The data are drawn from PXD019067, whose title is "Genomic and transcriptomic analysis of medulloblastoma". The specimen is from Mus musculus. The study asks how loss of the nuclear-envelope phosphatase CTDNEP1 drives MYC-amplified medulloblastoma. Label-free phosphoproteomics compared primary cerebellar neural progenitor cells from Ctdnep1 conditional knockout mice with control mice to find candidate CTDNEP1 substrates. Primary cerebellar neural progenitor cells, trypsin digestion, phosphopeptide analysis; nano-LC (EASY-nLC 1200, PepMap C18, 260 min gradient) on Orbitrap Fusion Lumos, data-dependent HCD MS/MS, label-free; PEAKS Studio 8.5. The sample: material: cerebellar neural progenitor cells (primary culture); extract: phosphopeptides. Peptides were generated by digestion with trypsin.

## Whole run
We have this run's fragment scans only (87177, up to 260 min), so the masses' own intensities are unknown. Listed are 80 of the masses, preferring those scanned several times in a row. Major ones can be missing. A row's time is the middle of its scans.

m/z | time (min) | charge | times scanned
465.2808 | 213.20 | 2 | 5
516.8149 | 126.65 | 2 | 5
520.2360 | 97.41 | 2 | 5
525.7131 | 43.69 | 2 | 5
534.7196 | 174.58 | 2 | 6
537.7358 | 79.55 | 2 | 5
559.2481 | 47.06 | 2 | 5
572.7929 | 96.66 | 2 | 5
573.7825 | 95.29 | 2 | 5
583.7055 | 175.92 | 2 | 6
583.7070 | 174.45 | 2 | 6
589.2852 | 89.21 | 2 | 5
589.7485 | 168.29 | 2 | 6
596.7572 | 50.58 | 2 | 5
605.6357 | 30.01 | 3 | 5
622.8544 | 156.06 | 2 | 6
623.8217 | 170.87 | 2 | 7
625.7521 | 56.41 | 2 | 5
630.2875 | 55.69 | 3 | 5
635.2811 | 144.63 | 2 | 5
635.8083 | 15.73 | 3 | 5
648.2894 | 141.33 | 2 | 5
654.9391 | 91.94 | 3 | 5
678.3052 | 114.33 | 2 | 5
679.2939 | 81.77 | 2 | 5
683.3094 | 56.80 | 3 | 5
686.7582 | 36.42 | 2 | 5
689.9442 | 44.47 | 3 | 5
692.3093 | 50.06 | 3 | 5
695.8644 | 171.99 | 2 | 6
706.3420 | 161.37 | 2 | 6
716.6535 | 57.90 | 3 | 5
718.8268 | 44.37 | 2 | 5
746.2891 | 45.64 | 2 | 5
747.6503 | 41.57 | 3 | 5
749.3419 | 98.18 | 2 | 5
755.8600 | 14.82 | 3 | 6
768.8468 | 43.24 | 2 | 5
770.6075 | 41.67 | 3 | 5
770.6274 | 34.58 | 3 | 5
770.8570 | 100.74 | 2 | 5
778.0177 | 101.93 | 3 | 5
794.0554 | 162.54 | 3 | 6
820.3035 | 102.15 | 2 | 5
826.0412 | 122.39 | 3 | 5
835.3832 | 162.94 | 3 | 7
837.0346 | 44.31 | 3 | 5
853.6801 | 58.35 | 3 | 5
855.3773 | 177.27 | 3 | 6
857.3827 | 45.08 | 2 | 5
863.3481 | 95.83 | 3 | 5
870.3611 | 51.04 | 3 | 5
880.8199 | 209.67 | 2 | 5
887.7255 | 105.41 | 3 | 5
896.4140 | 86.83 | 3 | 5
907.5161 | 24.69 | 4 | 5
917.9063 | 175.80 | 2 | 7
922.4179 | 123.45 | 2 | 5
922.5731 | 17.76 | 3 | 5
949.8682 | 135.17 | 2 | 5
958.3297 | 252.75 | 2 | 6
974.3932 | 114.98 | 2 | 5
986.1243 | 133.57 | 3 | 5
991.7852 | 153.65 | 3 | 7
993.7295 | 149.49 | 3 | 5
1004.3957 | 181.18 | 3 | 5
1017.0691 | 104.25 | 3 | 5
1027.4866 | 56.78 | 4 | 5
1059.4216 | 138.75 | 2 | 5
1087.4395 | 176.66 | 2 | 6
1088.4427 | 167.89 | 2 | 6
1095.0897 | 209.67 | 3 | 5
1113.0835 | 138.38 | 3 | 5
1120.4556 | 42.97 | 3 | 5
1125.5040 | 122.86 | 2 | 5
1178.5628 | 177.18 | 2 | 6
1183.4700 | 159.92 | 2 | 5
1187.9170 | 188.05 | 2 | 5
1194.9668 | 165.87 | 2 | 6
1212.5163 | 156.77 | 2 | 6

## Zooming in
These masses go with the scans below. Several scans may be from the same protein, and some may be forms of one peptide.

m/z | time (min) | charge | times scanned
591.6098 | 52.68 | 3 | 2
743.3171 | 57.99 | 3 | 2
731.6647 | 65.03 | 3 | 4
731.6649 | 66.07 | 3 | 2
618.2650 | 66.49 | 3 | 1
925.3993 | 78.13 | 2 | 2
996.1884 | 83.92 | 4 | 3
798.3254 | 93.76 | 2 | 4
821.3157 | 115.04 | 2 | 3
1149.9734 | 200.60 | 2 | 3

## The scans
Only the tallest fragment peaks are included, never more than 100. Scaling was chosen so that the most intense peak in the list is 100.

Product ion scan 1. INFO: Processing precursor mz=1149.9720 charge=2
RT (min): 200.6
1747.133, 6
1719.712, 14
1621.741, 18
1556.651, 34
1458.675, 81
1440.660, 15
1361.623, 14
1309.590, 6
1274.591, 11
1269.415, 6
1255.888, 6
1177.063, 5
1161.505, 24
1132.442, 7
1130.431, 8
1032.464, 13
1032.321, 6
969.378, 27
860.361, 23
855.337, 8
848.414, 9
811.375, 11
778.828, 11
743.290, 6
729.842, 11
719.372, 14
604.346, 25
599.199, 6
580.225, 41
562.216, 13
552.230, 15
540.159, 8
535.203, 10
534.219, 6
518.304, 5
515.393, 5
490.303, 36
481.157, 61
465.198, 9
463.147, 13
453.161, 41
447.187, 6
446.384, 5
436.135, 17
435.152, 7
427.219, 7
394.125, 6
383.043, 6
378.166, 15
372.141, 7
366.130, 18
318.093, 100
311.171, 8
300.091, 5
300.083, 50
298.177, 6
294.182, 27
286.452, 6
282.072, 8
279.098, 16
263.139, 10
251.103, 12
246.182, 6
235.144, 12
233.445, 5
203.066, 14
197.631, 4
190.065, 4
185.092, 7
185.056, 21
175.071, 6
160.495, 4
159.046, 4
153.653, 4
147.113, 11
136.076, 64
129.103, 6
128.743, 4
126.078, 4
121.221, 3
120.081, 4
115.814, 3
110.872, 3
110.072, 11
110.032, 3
Fragment annotation:
  147.11 y1
  294.18 y2
  490.30 y4
  604.35 y5
  719.37 y6
  848.41 y7
  1130.43 y9
  1556.65 y13
  778.83 y13²⁺
  1719.71 y14
  860.36 y14²⁺
  203.07 b2
  318.09 b3
  481.16 b4
  580.23 b5
  743.29 b6
  129.10 y1-H2O
  1032.46 y9-H3PO4
  1161.51 y10-H3PO4
  1274.59 y11-H3PO4
  1361.62 y12-H3PO4
  1458.68 y13-H3PO4
  729.84 y13-H3PO4²⁺
  1621.74 y14-H3PO4
  811.38 y14-H3PO4²⁺
  185.06 b2-H2O
  300.08 b3-H2O
  463.15 b4-H2O
  562.22 b5-H2O
  175.07 a2
  453.16 a4
  552.23 a5
  185.09 int(PS)
  235.14 int(YV-CO)
  251.10 int(DY-CO)
  263.14 int(YV)
  279.10 int(DY)
  298.18 int(PSL)
  311.17 int(NPV)
  366.13 int(SDY)
  378.17 int(DYV)
  427.22 int(PSLE)
  465.20 int(SDYV)
  120.08 immonium F
  136.08 immonium Y
Putative peptide: DSDYVYPSLES(+79.97)DEDNPVFK
Reliability: confident
Source protein: Lysine-specific demethylase PHF2 (Phf2, Q9WTU0)

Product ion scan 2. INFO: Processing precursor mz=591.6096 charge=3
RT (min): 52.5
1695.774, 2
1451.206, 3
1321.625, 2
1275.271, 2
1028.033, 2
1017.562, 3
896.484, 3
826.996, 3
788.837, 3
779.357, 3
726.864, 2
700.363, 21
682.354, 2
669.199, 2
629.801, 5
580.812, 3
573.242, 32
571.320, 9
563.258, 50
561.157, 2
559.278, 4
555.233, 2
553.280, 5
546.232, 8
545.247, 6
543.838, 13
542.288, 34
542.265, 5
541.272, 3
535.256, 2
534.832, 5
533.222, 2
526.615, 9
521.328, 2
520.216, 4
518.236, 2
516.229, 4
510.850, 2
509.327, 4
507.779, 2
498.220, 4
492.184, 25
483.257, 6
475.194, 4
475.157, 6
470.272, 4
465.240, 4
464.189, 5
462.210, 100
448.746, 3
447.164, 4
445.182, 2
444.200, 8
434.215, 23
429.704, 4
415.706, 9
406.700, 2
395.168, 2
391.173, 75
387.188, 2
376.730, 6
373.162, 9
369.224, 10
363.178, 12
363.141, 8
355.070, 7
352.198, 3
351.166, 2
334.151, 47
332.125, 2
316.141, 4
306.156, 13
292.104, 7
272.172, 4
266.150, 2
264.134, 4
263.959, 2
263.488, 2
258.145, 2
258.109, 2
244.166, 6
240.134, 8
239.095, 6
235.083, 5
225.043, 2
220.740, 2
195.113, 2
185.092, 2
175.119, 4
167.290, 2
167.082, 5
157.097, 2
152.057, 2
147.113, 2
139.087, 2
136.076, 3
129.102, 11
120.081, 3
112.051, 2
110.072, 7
Fragment annotation:
  175.12 y1
  272.17 y2
  369.22 y3
  470.27 y4
  571.32 y5
  700.36 y6
  896.48 y8
  448.75 y8²⁺
  258.15 b2
  387.19 b3
  516.23 b4
  352.20 y3-NH3
  682.35 y6-H2O
  483.26 y9-H3PO4²⁺
  240.13 b2-H2O
  185.09 b3-H2O²⁺
  498.22 b4-H2O
  779.36 b7-H3PO4
Putative peptide: EKEEPPS(+79.97)PVETTPPR
Reliability: fairly confident
Source protein: Lysine-specific demethylase PHF2 (Phf2, Q9WTU0)

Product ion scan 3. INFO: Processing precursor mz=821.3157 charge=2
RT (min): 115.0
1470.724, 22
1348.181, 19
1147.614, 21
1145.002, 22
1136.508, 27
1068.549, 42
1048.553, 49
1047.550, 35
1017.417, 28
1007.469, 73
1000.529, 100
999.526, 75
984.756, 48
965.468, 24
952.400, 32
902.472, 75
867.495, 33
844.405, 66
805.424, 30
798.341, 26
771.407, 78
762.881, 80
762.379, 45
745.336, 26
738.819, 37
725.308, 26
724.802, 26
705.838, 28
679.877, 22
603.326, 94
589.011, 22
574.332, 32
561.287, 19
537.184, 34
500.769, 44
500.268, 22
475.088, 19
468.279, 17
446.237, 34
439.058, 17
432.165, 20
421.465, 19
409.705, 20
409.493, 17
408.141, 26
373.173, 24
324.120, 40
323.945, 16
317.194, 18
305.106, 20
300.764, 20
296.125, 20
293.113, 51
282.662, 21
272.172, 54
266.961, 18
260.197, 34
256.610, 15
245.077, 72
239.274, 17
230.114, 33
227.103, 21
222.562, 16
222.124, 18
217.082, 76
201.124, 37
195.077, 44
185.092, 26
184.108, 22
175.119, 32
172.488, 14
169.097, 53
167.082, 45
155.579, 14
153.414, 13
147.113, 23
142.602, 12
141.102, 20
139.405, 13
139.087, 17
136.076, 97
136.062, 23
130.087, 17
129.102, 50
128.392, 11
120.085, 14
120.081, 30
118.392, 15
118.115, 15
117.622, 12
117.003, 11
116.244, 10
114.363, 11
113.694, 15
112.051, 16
Fragment annotation:
  147.11 y1
  260.20 y2
  561.29 y5
  245.08 b2
  408.14 b3
  537.18 b4
  129.10 y1-H2O
  130.09 y1-NH3
  745.34 y7-H3PO4
  373.17 y7-H3PO4²⁺
  844.41 y8-H3PO4
  1007.47 y9-H3PO4
  1136.51 y10-H3PO4
  217.08 a2
  136.08 immonium Y
Putative peptide: DEYEYVS(+79.97)DDGELK
Reliability: confident
Source protein: Lysine-specific demethylase PHF2 (Phf2, Q9WTU0)

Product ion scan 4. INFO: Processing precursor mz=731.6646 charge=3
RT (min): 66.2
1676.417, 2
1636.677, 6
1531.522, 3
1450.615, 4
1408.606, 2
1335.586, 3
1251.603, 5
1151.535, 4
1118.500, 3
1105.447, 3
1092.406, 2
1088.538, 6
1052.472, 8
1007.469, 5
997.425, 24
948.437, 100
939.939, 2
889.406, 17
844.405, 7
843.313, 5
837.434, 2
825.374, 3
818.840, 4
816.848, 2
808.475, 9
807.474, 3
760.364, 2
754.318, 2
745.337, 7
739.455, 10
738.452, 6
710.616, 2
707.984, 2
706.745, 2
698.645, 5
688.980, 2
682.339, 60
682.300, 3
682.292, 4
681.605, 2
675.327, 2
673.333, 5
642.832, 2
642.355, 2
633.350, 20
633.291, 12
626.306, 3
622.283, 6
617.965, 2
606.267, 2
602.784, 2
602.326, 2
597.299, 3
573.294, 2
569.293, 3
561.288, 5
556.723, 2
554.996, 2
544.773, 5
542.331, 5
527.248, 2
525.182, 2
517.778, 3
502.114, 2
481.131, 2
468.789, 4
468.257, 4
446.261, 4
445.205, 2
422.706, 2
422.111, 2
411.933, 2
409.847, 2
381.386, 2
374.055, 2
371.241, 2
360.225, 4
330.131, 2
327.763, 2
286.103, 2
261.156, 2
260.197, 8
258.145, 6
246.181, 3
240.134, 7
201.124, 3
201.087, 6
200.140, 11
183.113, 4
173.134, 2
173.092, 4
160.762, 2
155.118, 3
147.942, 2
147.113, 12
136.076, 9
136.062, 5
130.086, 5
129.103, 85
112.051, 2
Against scan 3, the neutral mass is about 551.36 Da heavier. Shared peaks include that scan's y1, y2 and y5. Shifted by that mass: that scan's b4 to 1088.54 (b9 here).
Fragment annotation:
  147.11 y1
  260.20 y2
  446.26 y4
  561.29 y5
  843.31 y7
  1105.45 y9
  997.43 y16²⁺
  707.98 y17³⁺
  200.14 b2
  1088.54 b9
  544.77 b9²⁺
  1251.60 b10
  626.31 b10²⁺
  816.85 b13²⁺
  129.10 y1-H2O
  130.09 y1-NH3
  745.34 y7-H3PO4
  844.41 y8-H3PO4
  422.71 y8-H3PO4²⁺
  1007.47 y9-H3PO4
  948.44 y16-H3PO4²⁺
  1052.47 y17-H2O²⁺
  183.11 b2-NH3
  825.37 b14-H3PO4²⁺
  468.26 int(PVRD)
  597.30 int(PVRDE)
  760.36 int(PVRDEY)
  136.08 immonium Y
Putative peptide: AKPVRDEYEYVS(+79.97)DDGELK
Reliability: fairly confident
Source protein: Lysine-specific demethylase PHF2 (Phf2, Q9WTU0)

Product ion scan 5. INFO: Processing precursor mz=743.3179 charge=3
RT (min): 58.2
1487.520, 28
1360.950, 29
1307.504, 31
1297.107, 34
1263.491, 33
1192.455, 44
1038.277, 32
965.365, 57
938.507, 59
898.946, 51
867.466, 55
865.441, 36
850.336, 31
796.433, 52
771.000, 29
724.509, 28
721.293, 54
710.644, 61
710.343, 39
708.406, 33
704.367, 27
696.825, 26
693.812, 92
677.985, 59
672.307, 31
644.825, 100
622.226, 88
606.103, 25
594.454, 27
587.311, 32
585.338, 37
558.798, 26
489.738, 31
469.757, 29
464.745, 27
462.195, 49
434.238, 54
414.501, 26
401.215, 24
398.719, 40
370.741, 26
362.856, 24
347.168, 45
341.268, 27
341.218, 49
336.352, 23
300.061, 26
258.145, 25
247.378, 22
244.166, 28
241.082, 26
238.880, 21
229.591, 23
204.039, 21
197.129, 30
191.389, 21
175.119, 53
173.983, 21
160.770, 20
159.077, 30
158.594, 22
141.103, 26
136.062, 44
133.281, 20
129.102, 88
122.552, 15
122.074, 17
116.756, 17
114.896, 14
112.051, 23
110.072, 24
Fragment annotation:
  175.12 y1
  347.17 y3
  462.20 y4
  622.23 y5
  721.29 y6
  850.34 y7
  965.37 y8
  796.43 b7
  398.72 b7²⁺
  867.47 b8
  434.24 b8²⁺
  938.51 b9
  469.76 b9²⁺
  1192.46 y11-H3PO4
  1263.49 y12-H3PO4
Putative peptide: TVRPEVNAAAS(+79.97)SDEVC(+57.02)DGDR
Reliability: leaning
Next best: TVRPEVNAAASS(+79.97)DEVC(+57.02)DGDR (doubtful)
Source protein: Lysine-specific demethylase PHF2 (Phf2, Q9WTU0)

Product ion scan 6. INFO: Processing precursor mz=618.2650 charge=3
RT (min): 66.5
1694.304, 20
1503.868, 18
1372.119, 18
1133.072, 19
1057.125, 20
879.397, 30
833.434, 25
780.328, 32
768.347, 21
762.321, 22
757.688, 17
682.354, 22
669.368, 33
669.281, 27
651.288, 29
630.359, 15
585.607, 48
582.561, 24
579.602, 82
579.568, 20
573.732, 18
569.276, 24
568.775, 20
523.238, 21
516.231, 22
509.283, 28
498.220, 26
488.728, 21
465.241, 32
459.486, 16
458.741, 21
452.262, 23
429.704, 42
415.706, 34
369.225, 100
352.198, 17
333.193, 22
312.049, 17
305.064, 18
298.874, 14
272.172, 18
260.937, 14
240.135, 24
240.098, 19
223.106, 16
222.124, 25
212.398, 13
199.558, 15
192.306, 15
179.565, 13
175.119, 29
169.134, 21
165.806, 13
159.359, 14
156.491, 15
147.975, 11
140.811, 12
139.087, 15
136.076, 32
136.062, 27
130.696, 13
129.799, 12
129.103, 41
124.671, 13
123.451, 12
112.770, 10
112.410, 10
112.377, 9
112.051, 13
Relative to scan 2, the neutral mass is about 79.97 Da heavier. Shared peaks include scan 2's b4, y1, y2 and y3. Moved by the same mass, divided by the ion's charge: that scan's y5 to 651.29, y6 to 780.33, y8²⁺ to 488.73.
Fragment annotation:
  175.12 y1
  272.17 y2
  369.23 y3
  651.29 y5
  780.33 y6
  879.40 y7
  488.73 y8²⁺
  669.28 y11²⁺
  516.23 b4
  352.20 y3-NH3
  452.26 y4-H3PO4
  682.35 y6-H3PO4
  762.32 y6-H2O
  523.24 y9-H3PO4²⁺
  240.14 b2-H2O
  498.22 b4-H2O
  585.61 p-H3PO4³⁺
Putative peptide: EKEEPPS(+79.97)PVETT(+79.97)PPR
Reliability: confident
Source protein: Lysine-specific demethylase PHF2 (Phf2, Q9WTU0)

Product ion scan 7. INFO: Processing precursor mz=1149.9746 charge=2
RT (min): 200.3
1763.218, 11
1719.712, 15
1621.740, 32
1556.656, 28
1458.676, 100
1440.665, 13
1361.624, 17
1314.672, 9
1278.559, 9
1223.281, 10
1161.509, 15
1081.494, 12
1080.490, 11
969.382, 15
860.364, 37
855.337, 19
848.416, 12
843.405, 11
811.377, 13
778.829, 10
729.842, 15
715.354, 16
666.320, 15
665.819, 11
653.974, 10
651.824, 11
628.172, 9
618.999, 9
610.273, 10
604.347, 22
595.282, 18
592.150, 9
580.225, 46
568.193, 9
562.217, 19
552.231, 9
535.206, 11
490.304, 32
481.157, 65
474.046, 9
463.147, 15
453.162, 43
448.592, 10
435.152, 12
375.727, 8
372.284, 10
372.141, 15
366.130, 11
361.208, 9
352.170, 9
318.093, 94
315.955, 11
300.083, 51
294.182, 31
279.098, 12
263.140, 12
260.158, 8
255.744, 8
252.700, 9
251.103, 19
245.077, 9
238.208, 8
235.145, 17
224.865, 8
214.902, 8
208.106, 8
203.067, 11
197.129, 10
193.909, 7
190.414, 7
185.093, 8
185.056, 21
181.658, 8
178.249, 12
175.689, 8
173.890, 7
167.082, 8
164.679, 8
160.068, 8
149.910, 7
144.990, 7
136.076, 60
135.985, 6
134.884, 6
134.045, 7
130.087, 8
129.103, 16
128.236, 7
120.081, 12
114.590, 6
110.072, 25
Same precursor as scan 1 and at about the same time. Shared peaks include that scan's y2, y4, y5, y7, y13, y13²⁺, y14 and y14²⁺.
Fragment annotation:
  294.18 y2
  490.30 y4
  604.35 y5
  848.42 y7
  1556.66 y13
  778.83 y13²⁺
  1719.71 y14
  860.36 y14²⁺
  203.07 b2
  318.09 b3
  481.16 b4
  580.23 b5
  129.10 y1-H2O
  130.09 y1-NH3
  1161.51 y10-H3PO4
  1361.62 y12-H3PO4
  1458.68 y13-H3PO4
  729.84 y13-H3PO4²⁺
  1621.74 y14-H3PO4
  811.38 y14-H3PO4²⁺
  185.06 b2-H2O
  300.08 b3-H2O
  463.15 b4-H2O
  562.22 b5-H2O
  453.16 a4
  552.23 a5
  167.08 int(PS-H2O)
  185.09 int(PS)
  197.13 int(PV)
  235.15 int(YV-CO)
  245.08 int(DE)
  251.10 int(DY-CO)
  263.14 int(YV)
  279.10 int(DY)
  366.13 int(SDY)
  120.08 immonium F
  136.08 immonium Y
Putative peptide: DSDYVYPSLES(+79.97)DEDNPVFK
Reliability: fairly confident
Next best: DSDYVYPS(+79.97)LESDEDNPVFK (doubtful)
Source protein: Lysine-specific demethylase PHF2 (Phf2, Q9WTU0)

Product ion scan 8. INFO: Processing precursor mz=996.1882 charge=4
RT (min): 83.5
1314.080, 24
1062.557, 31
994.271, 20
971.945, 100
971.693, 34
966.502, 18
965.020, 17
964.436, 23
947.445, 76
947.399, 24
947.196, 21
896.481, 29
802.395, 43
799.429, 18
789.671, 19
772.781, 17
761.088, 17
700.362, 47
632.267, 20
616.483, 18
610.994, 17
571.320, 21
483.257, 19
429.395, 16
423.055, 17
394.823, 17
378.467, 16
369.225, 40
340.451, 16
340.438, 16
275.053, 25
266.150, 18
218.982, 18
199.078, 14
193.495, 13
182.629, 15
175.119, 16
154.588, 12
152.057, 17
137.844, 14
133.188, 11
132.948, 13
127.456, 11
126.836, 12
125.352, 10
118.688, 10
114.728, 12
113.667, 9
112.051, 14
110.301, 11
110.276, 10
Relative to scan 2, the neutral mass is about 2208.92 Da heavier. Shared peaks include scan 2's y1, y3, y5, y6 and y8.
Fragment annotation:
  175.12 y1
  369.23 y3
  571.32 y5
  700.36 y6
  799.43 y7
  896.48 y8
  947.45 b8
  483.26 y9-H3PO4²⁺
  1062.56 y10-H3PO4
  1314.08 b24-H3PO4²⁺
  971.69 p-H3PO4⁴⁺
  971.95 p-H3PO4⁴⁺ isotope
Putative peptide: T(+79.97)VRPEVNAAASSDEVC(+57.02)DGDREKEEPPS(+79.97)PVETTPPR
Reliability: leaning
Next best: TVRPEVNAAAS(+79.97)SDEVC(+57.02)DGDREKEEPPS(+79.97)PVETTPPR (doubtful); TVRPEVNAAASS(+79.97)DEVC(+57.02)DGDREKEEPPS(+79.97)PVETTPPR (doubtful)
Source protein: Lysine-specific demethylase PHF2 (Phf2, Q9WTU0)

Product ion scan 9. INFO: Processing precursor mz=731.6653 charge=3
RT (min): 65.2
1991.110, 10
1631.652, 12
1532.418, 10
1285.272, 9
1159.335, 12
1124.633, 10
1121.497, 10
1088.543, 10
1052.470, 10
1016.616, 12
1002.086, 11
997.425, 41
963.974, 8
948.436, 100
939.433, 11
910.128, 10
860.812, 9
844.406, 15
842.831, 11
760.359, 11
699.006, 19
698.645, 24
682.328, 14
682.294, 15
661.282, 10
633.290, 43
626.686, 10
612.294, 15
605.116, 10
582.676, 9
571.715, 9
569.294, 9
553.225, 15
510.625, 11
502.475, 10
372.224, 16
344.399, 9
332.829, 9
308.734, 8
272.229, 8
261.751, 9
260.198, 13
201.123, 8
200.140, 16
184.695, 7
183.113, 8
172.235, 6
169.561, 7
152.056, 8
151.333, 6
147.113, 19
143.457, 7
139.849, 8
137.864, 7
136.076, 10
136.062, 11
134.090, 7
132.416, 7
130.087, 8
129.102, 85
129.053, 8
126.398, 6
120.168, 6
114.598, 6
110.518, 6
The same precursor as scan 4. Shared peaks include that scan's b2, b9, y1, y2 and y16²⁺.
Fragment annotation:
  147.11 y1
  260.20 y2
  553.23 y9²⁺
  997.43 y16²⁺
  200.14 b2
  1088.54 b9
  129.10 y1-H2O
  130.09 y1-NH3
  844.41 y8-H3PO4
  948.44 y16-H3PO4²⁺
  1052.47 y17-H2O²⁺
  183.11 b2-NH3
  699.01 p-H3PO4³⁺
  760.36 int(PVRDEY)
  136.08 immonium Y
Putative peptide: AKPVRDEYEYVS(+79.97)DDGELK
Reliability: fairly confident
Source protein: Lysine-specific demethylase PHF2 (Phf2, Q9WTU0)

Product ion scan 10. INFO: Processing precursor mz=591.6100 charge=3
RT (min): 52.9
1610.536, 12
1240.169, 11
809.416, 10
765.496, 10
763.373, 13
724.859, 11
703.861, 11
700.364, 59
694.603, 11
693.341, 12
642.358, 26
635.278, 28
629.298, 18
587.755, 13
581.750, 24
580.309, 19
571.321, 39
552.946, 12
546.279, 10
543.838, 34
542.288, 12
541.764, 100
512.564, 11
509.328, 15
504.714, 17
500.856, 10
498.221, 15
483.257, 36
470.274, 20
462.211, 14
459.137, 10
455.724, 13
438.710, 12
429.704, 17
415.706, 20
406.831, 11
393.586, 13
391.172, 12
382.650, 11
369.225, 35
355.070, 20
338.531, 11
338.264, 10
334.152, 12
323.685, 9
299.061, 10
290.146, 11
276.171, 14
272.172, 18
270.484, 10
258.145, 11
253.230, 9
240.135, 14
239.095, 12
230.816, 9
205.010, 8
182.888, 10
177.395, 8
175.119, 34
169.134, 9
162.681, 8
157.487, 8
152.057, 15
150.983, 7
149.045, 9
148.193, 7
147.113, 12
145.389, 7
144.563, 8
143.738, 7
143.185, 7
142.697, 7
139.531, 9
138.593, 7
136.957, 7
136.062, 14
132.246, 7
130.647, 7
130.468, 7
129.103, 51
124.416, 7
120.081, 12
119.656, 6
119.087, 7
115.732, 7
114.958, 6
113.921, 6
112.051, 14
The same precursor as scan 2 and at about the same time. Shared peaks include scan 2's b2, y1, y2, y3, y4, y5 and y6.
Fragment annotation:
  175.12 y1
  272.17 y2
  369.23 y3
  470.27 y4
  571.32 y5
  700.36 y6
  629.30 y11²⁺
  258.15 b2
  483.26 y9-H3PO4²⁺
  580.31 y11-H3PO4²⁺
  240.14 b2-H2O
  498.22 b4-H2O
  438.71 b8-H3PO4²⁺
Putative peptide: EKEEPPS(+79.97)PVETTPPR
Reliability: confident
Source protein: Lysine-specific demethylase PHF2 (Phf2, Q9WTU0)

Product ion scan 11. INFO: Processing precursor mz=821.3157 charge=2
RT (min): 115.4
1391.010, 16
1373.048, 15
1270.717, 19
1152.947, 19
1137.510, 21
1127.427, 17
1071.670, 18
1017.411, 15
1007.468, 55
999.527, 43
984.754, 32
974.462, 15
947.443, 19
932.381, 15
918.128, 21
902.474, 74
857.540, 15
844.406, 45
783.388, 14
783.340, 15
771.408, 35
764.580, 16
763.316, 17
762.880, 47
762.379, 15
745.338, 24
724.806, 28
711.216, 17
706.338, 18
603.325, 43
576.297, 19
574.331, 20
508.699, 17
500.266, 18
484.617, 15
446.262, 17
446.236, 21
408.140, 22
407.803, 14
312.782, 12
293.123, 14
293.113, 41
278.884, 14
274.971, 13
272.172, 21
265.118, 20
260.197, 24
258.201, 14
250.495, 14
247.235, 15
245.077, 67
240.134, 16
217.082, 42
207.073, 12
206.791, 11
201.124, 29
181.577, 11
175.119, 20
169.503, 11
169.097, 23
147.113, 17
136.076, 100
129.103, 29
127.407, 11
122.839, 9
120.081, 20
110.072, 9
The same precursor as scan 3 and at about the same time. Shared peaks include scan 3's b2, b3, y1 and y2.
Fragment annotation:
  147.11 y1
  260.20 y2
  446.26 y4
  245.08 b2
  408.14 b3
  129.10 y1-H2O
  745.34 y7-H3PO4
  844.41 y8-H3PO4
  1007.47 y9-H3PO4
  217.08 a2
  136.08 immonium Y
Putative peptide: DEYEYVS(+79.97)DDGELK
Reliability: confident
Source protein: Lysine-specific demethylase PHF2 (Phf2, Q9WTU0)

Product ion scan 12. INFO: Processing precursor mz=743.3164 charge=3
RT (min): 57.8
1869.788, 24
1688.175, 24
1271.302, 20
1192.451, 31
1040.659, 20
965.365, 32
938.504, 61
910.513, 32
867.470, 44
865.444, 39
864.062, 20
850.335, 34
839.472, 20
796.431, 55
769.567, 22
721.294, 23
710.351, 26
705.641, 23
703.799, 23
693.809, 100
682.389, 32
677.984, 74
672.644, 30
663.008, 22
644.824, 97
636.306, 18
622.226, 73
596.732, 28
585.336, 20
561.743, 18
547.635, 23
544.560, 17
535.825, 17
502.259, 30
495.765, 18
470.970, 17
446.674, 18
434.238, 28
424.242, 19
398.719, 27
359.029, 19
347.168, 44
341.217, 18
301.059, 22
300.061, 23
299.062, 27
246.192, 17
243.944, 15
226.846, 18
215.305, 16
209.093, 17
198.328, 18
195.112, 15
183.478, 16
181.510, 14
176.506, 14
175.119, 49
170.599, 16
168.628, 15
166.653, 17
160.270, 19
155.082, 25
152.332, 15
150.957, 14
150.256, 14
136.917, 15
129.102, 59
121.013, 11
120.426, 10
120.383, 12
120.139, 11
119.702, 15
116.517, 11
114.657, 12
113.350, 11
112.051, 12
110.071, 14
Fragment annotation:
  175.12 y1
  347.17 y3
  622.23 y5
  721.29 y6
  850.34 y7
  965.37 y8
  682.39 b6
  796.43 b7
  398.72 b7²⁺
  867.47 b8
  434.24 b8²⁺
  938.50 b9
  1192.45 y11-H3PO4
  596.73 y11-H3PO4²⁺
  839.47 a8
  910.51 a9
Putative peptide: TVRPEVNAAAS(+79.97)SDEVC(+57.02)DGDR
Reliability: leaning
Next best: TVRPEVNAAASS(+79.97)DEVC(+57.02)DGDR (doubtful)
Source protein: Lysine-specific demethylase PHF2 (Phf2, Q9WTU0)

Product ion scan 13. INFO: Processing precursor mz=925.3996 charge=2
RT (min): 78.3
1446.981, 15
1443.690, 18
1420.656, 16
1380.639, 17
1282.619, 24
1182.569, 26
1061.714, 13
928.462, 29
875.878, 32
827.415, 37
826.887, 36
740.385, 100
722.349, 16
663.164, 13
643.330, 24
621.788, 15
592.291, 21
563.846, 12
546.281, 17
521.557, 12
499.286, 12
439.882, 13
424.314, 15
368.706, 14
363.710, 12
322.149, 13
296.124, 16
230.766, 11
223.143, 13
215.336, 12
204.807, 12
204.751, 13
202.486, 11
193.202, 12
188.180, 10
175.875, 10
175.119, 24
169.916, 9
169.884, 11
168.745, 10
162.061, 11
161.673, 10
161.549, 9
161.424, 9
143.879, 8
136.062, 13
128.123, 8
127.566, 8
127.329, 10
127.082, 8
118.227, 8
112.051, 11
Fragment annotation:
  175.12 y1
  546.28 y5
  643.33 y6
  740.39 y7
  827.42 y8
  928.46 y9
  1282.62 y12
Putative peptide: GGAAGSS(+79.97)PEQTSPPGGAWR
Reliability: leaning
Next best: GGAAGS(+79.97)SPEQTSPPGGAWR (doubtful)
Source protein: non-specific serine/threonine protein kinase (Mapkapk2, A0A4P3APB9)

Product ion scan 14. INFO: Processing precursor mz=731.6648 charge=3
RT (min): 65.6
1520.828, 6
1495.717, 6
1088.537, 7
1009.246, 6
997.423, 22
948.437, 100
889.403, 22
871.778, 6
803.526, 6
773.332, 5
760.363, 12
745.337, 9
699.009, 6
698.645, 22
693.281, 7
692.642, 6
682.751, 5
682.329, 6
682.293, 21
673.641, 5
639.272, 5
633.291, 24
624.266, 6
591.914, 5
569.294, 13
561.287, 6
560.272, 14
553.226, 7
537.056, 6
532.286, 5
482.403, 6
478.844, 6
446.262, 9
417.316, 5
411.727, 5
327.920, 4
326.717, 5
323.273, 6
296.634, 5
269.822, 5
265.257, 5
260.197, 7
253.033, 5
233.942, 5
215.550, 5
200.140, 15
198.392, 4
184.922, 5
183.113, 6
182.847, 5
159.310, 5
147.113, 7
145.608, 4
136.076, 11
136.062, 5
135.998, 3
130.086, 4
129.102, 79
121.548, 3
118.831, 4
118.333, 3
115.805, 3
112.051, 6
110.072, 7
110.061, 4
The same precursor as scan 4. Shared peaks include that scan's b2, b9, y1, y2, y4, y5 and y16²⁺.
Fragment annotation:
  147.11 y1
  260.20 y2
  446.26 y4
  561.29 y5
  553.23 y9²⁺
  997.42 y16²⁺
  200.14 b2
  1088.54 b9
  129.10 y1-H2O
  130.09 y1-NH3
  745.34 y7-H3PO4
  948.44 y16-H3PO4²⁺
  183.11 b2-NH3
  699.01 p-H3PO4³⁺
  760.36 int(PVRDEY)
  136.08 immonium Y
Putative peptide: AKPVRDEYEYVS(+79.97)DDGELK
Reliability: fairly confident
Source protein: Lysine-specific demethylase PHF2 (Phf2, Q9WTU0)

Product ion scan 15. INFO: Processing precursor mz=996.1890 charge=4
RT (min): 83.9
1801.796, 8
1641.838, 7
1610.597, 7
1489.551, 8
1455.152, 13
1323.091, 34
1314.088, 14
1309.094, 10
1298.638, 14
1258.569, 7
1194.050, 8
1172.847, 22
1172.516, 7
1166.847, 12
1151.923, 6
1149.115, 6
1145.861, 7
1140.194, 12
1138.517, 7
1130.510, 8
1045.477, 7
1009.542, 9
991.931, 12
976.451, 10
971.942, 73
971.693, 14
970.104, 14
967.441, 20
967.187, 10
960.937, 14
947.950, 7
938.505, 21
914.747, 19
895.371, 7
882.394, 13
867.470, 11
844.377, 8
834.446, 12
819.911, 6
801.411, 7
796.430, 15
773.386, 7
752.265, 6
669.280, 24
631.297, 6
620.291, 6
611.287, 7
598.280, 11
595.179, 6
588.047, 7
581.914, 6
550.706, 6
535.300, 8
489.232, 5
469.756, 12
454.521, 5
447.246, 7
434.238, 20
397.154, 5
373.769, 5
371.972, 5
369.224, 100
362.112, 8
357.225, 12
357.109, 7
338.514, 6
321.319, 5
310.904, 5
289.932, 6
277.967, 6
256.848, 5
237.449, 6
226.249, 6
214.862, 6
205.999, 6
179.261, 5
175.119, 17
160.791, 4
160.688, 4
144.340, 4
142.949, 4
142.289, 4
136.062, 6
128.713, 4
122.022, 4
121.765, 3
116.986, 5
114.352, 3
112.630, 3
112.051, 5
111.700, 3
Against scan 6, this peptide measures about 2128.95 Da heavier. The peaks in common include scan 6's y1, y3 and y11²⁺.
Fragment annotation:
  175.12 y1
  369.22 y3
  976.45 y8
  669.28 y11²⁺
  895.37 y22³⁺
  357.23 b3
  796.43 b7
  867.47 b8
  434.24 b8²⁺
  938.51 b9
  469.76 b9²⁺
  1009.54 b10
  1298.64 b13
  1801.80 b17
  1194.05 b22²⁺
  1258.57 b23²⁺
  1323.09 b24²⁺
  882.39 b24³⁺
  914.75 b25³⁺
  1045.48 y9-H3PO4
  620.29 y11-H3PO4²⁺
  1314.09 b24-H2O²⁺
  971.69 p-H3PO4⁴⁺
  991.93 p-NH3⁴⁺
  362.11 int(PPS(+79.97))
Putative peptide: TVRPEVNAAASSDEVC(+57.02)DGDREKEEPPS(+79.97)PVETT(+79.97)PPR
Reliability: tentative
Next best: TVRPEVNAAASSDEVC(+57.02)DGDREKEEPPS(+79.97)PVET(+79.97)TPPR (doubtful)
Source protein: Lysine-specific demethylase PHF2 (Phf2, Q9WTU0)

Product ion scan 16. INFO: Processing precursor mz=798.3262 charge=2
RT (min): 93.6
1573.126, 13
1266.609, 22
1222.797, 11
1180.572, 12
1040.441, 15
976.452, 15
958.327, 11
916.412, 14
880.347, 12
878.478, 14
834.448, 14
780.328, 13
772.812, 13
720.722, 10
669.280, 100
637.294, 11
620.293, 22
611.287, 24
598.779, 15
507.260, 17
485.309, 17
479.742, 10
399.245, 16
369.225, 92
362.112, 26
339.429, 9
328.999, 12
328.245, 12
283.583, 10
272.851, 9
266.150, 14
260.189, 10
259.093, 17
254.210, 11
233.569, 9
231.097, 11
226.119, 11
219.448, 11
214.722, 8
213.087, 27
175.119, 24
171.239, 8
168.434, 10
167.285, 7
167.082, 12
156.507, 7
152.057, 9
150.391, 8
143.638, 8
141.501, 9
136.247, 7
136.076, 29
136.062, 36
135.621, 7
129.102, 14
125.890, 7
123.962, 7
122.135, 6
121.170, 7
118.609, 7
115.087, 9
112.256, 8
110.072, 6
Against scan 6, the neutral mass is about 257.14 Da lighter. The peaks in common include scan 6's y1, y3, y6 and y11²⁺. Moved by the same mass: that scan's b4 to 259.09 (b2 here).
Fragment annotation:
  175.12 y1
  369.23 y3
  780.33 y6
  976.45 y8
  669.28 y11²⁺
  259.09 b2
  878.48 y8-H3PO4
  620.29 y11-H3PO4²⁺
  231.10 a2
  362.11 int(PPS(+79.97))
Putative peptide: EEPPS(+79.97)PVETT(+79.97)PPR
Reliability: leaning
Next best: EEPPS(+79.97)PVET(+79.97)TPPR (doubtful)
Source protein: Lysine-specific demethylase PHF2 (Phf2, Q9WTU0)

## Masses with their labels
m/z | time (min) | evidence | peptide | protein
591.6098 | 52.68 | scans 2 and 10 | EKEEPPS(+79.97)PVETTPPR | Phf2
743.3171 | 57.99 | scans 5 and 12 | TVRPEVNAAAS(+79.97)SDEVC(+57.02)DGDR (site uncertain) | Phf2
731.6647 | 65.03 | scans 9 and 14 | AKPVRDEYEYVS(+79.97)DDGELK | Phf2
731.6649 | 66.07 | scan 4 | AKPVRDEYEYVS(+79.97)DDGELK | Phf2
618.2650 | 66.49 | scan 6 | EKEEPPS(+79.97)PVETT(+79.97)PPR | Phf2
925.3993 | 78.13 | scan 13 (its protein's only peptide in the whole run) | GGAAGSS(+79.97)PEQTSPPGGAWR (site uncertain) | Mapkapk2 (rests on one peptide)
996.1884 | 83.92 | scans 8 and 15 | T(+79.97)VRPEVNAAASSDEVC(+57.02)DGDREKEEPPS(+79.97)PVETTPPR (site uncertain) | Phf2
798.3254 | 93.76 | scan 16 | EEPPS(+79.97)PVETT(+79.97)PPR (site uncertain) | Phf2
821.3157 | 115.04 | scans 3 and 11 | DEYEYVS(+79.97)DDGELK | Phf2
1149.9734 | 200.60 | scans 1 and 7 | DSDYVYPSLES(+79.97)DEDNPVFK | Phf2

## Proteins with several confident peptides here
- Scans 1, 2, 3, 4, 5, 6, 7, 8, 9, 10, 11, 12, 14, 15 and 16: 7 peptides of Lysine-specific demethylase PHF2 (Phf2, Q9WTU0). These scans cover residues 448-482, 666-683 and 866-884 of its 1096 residues.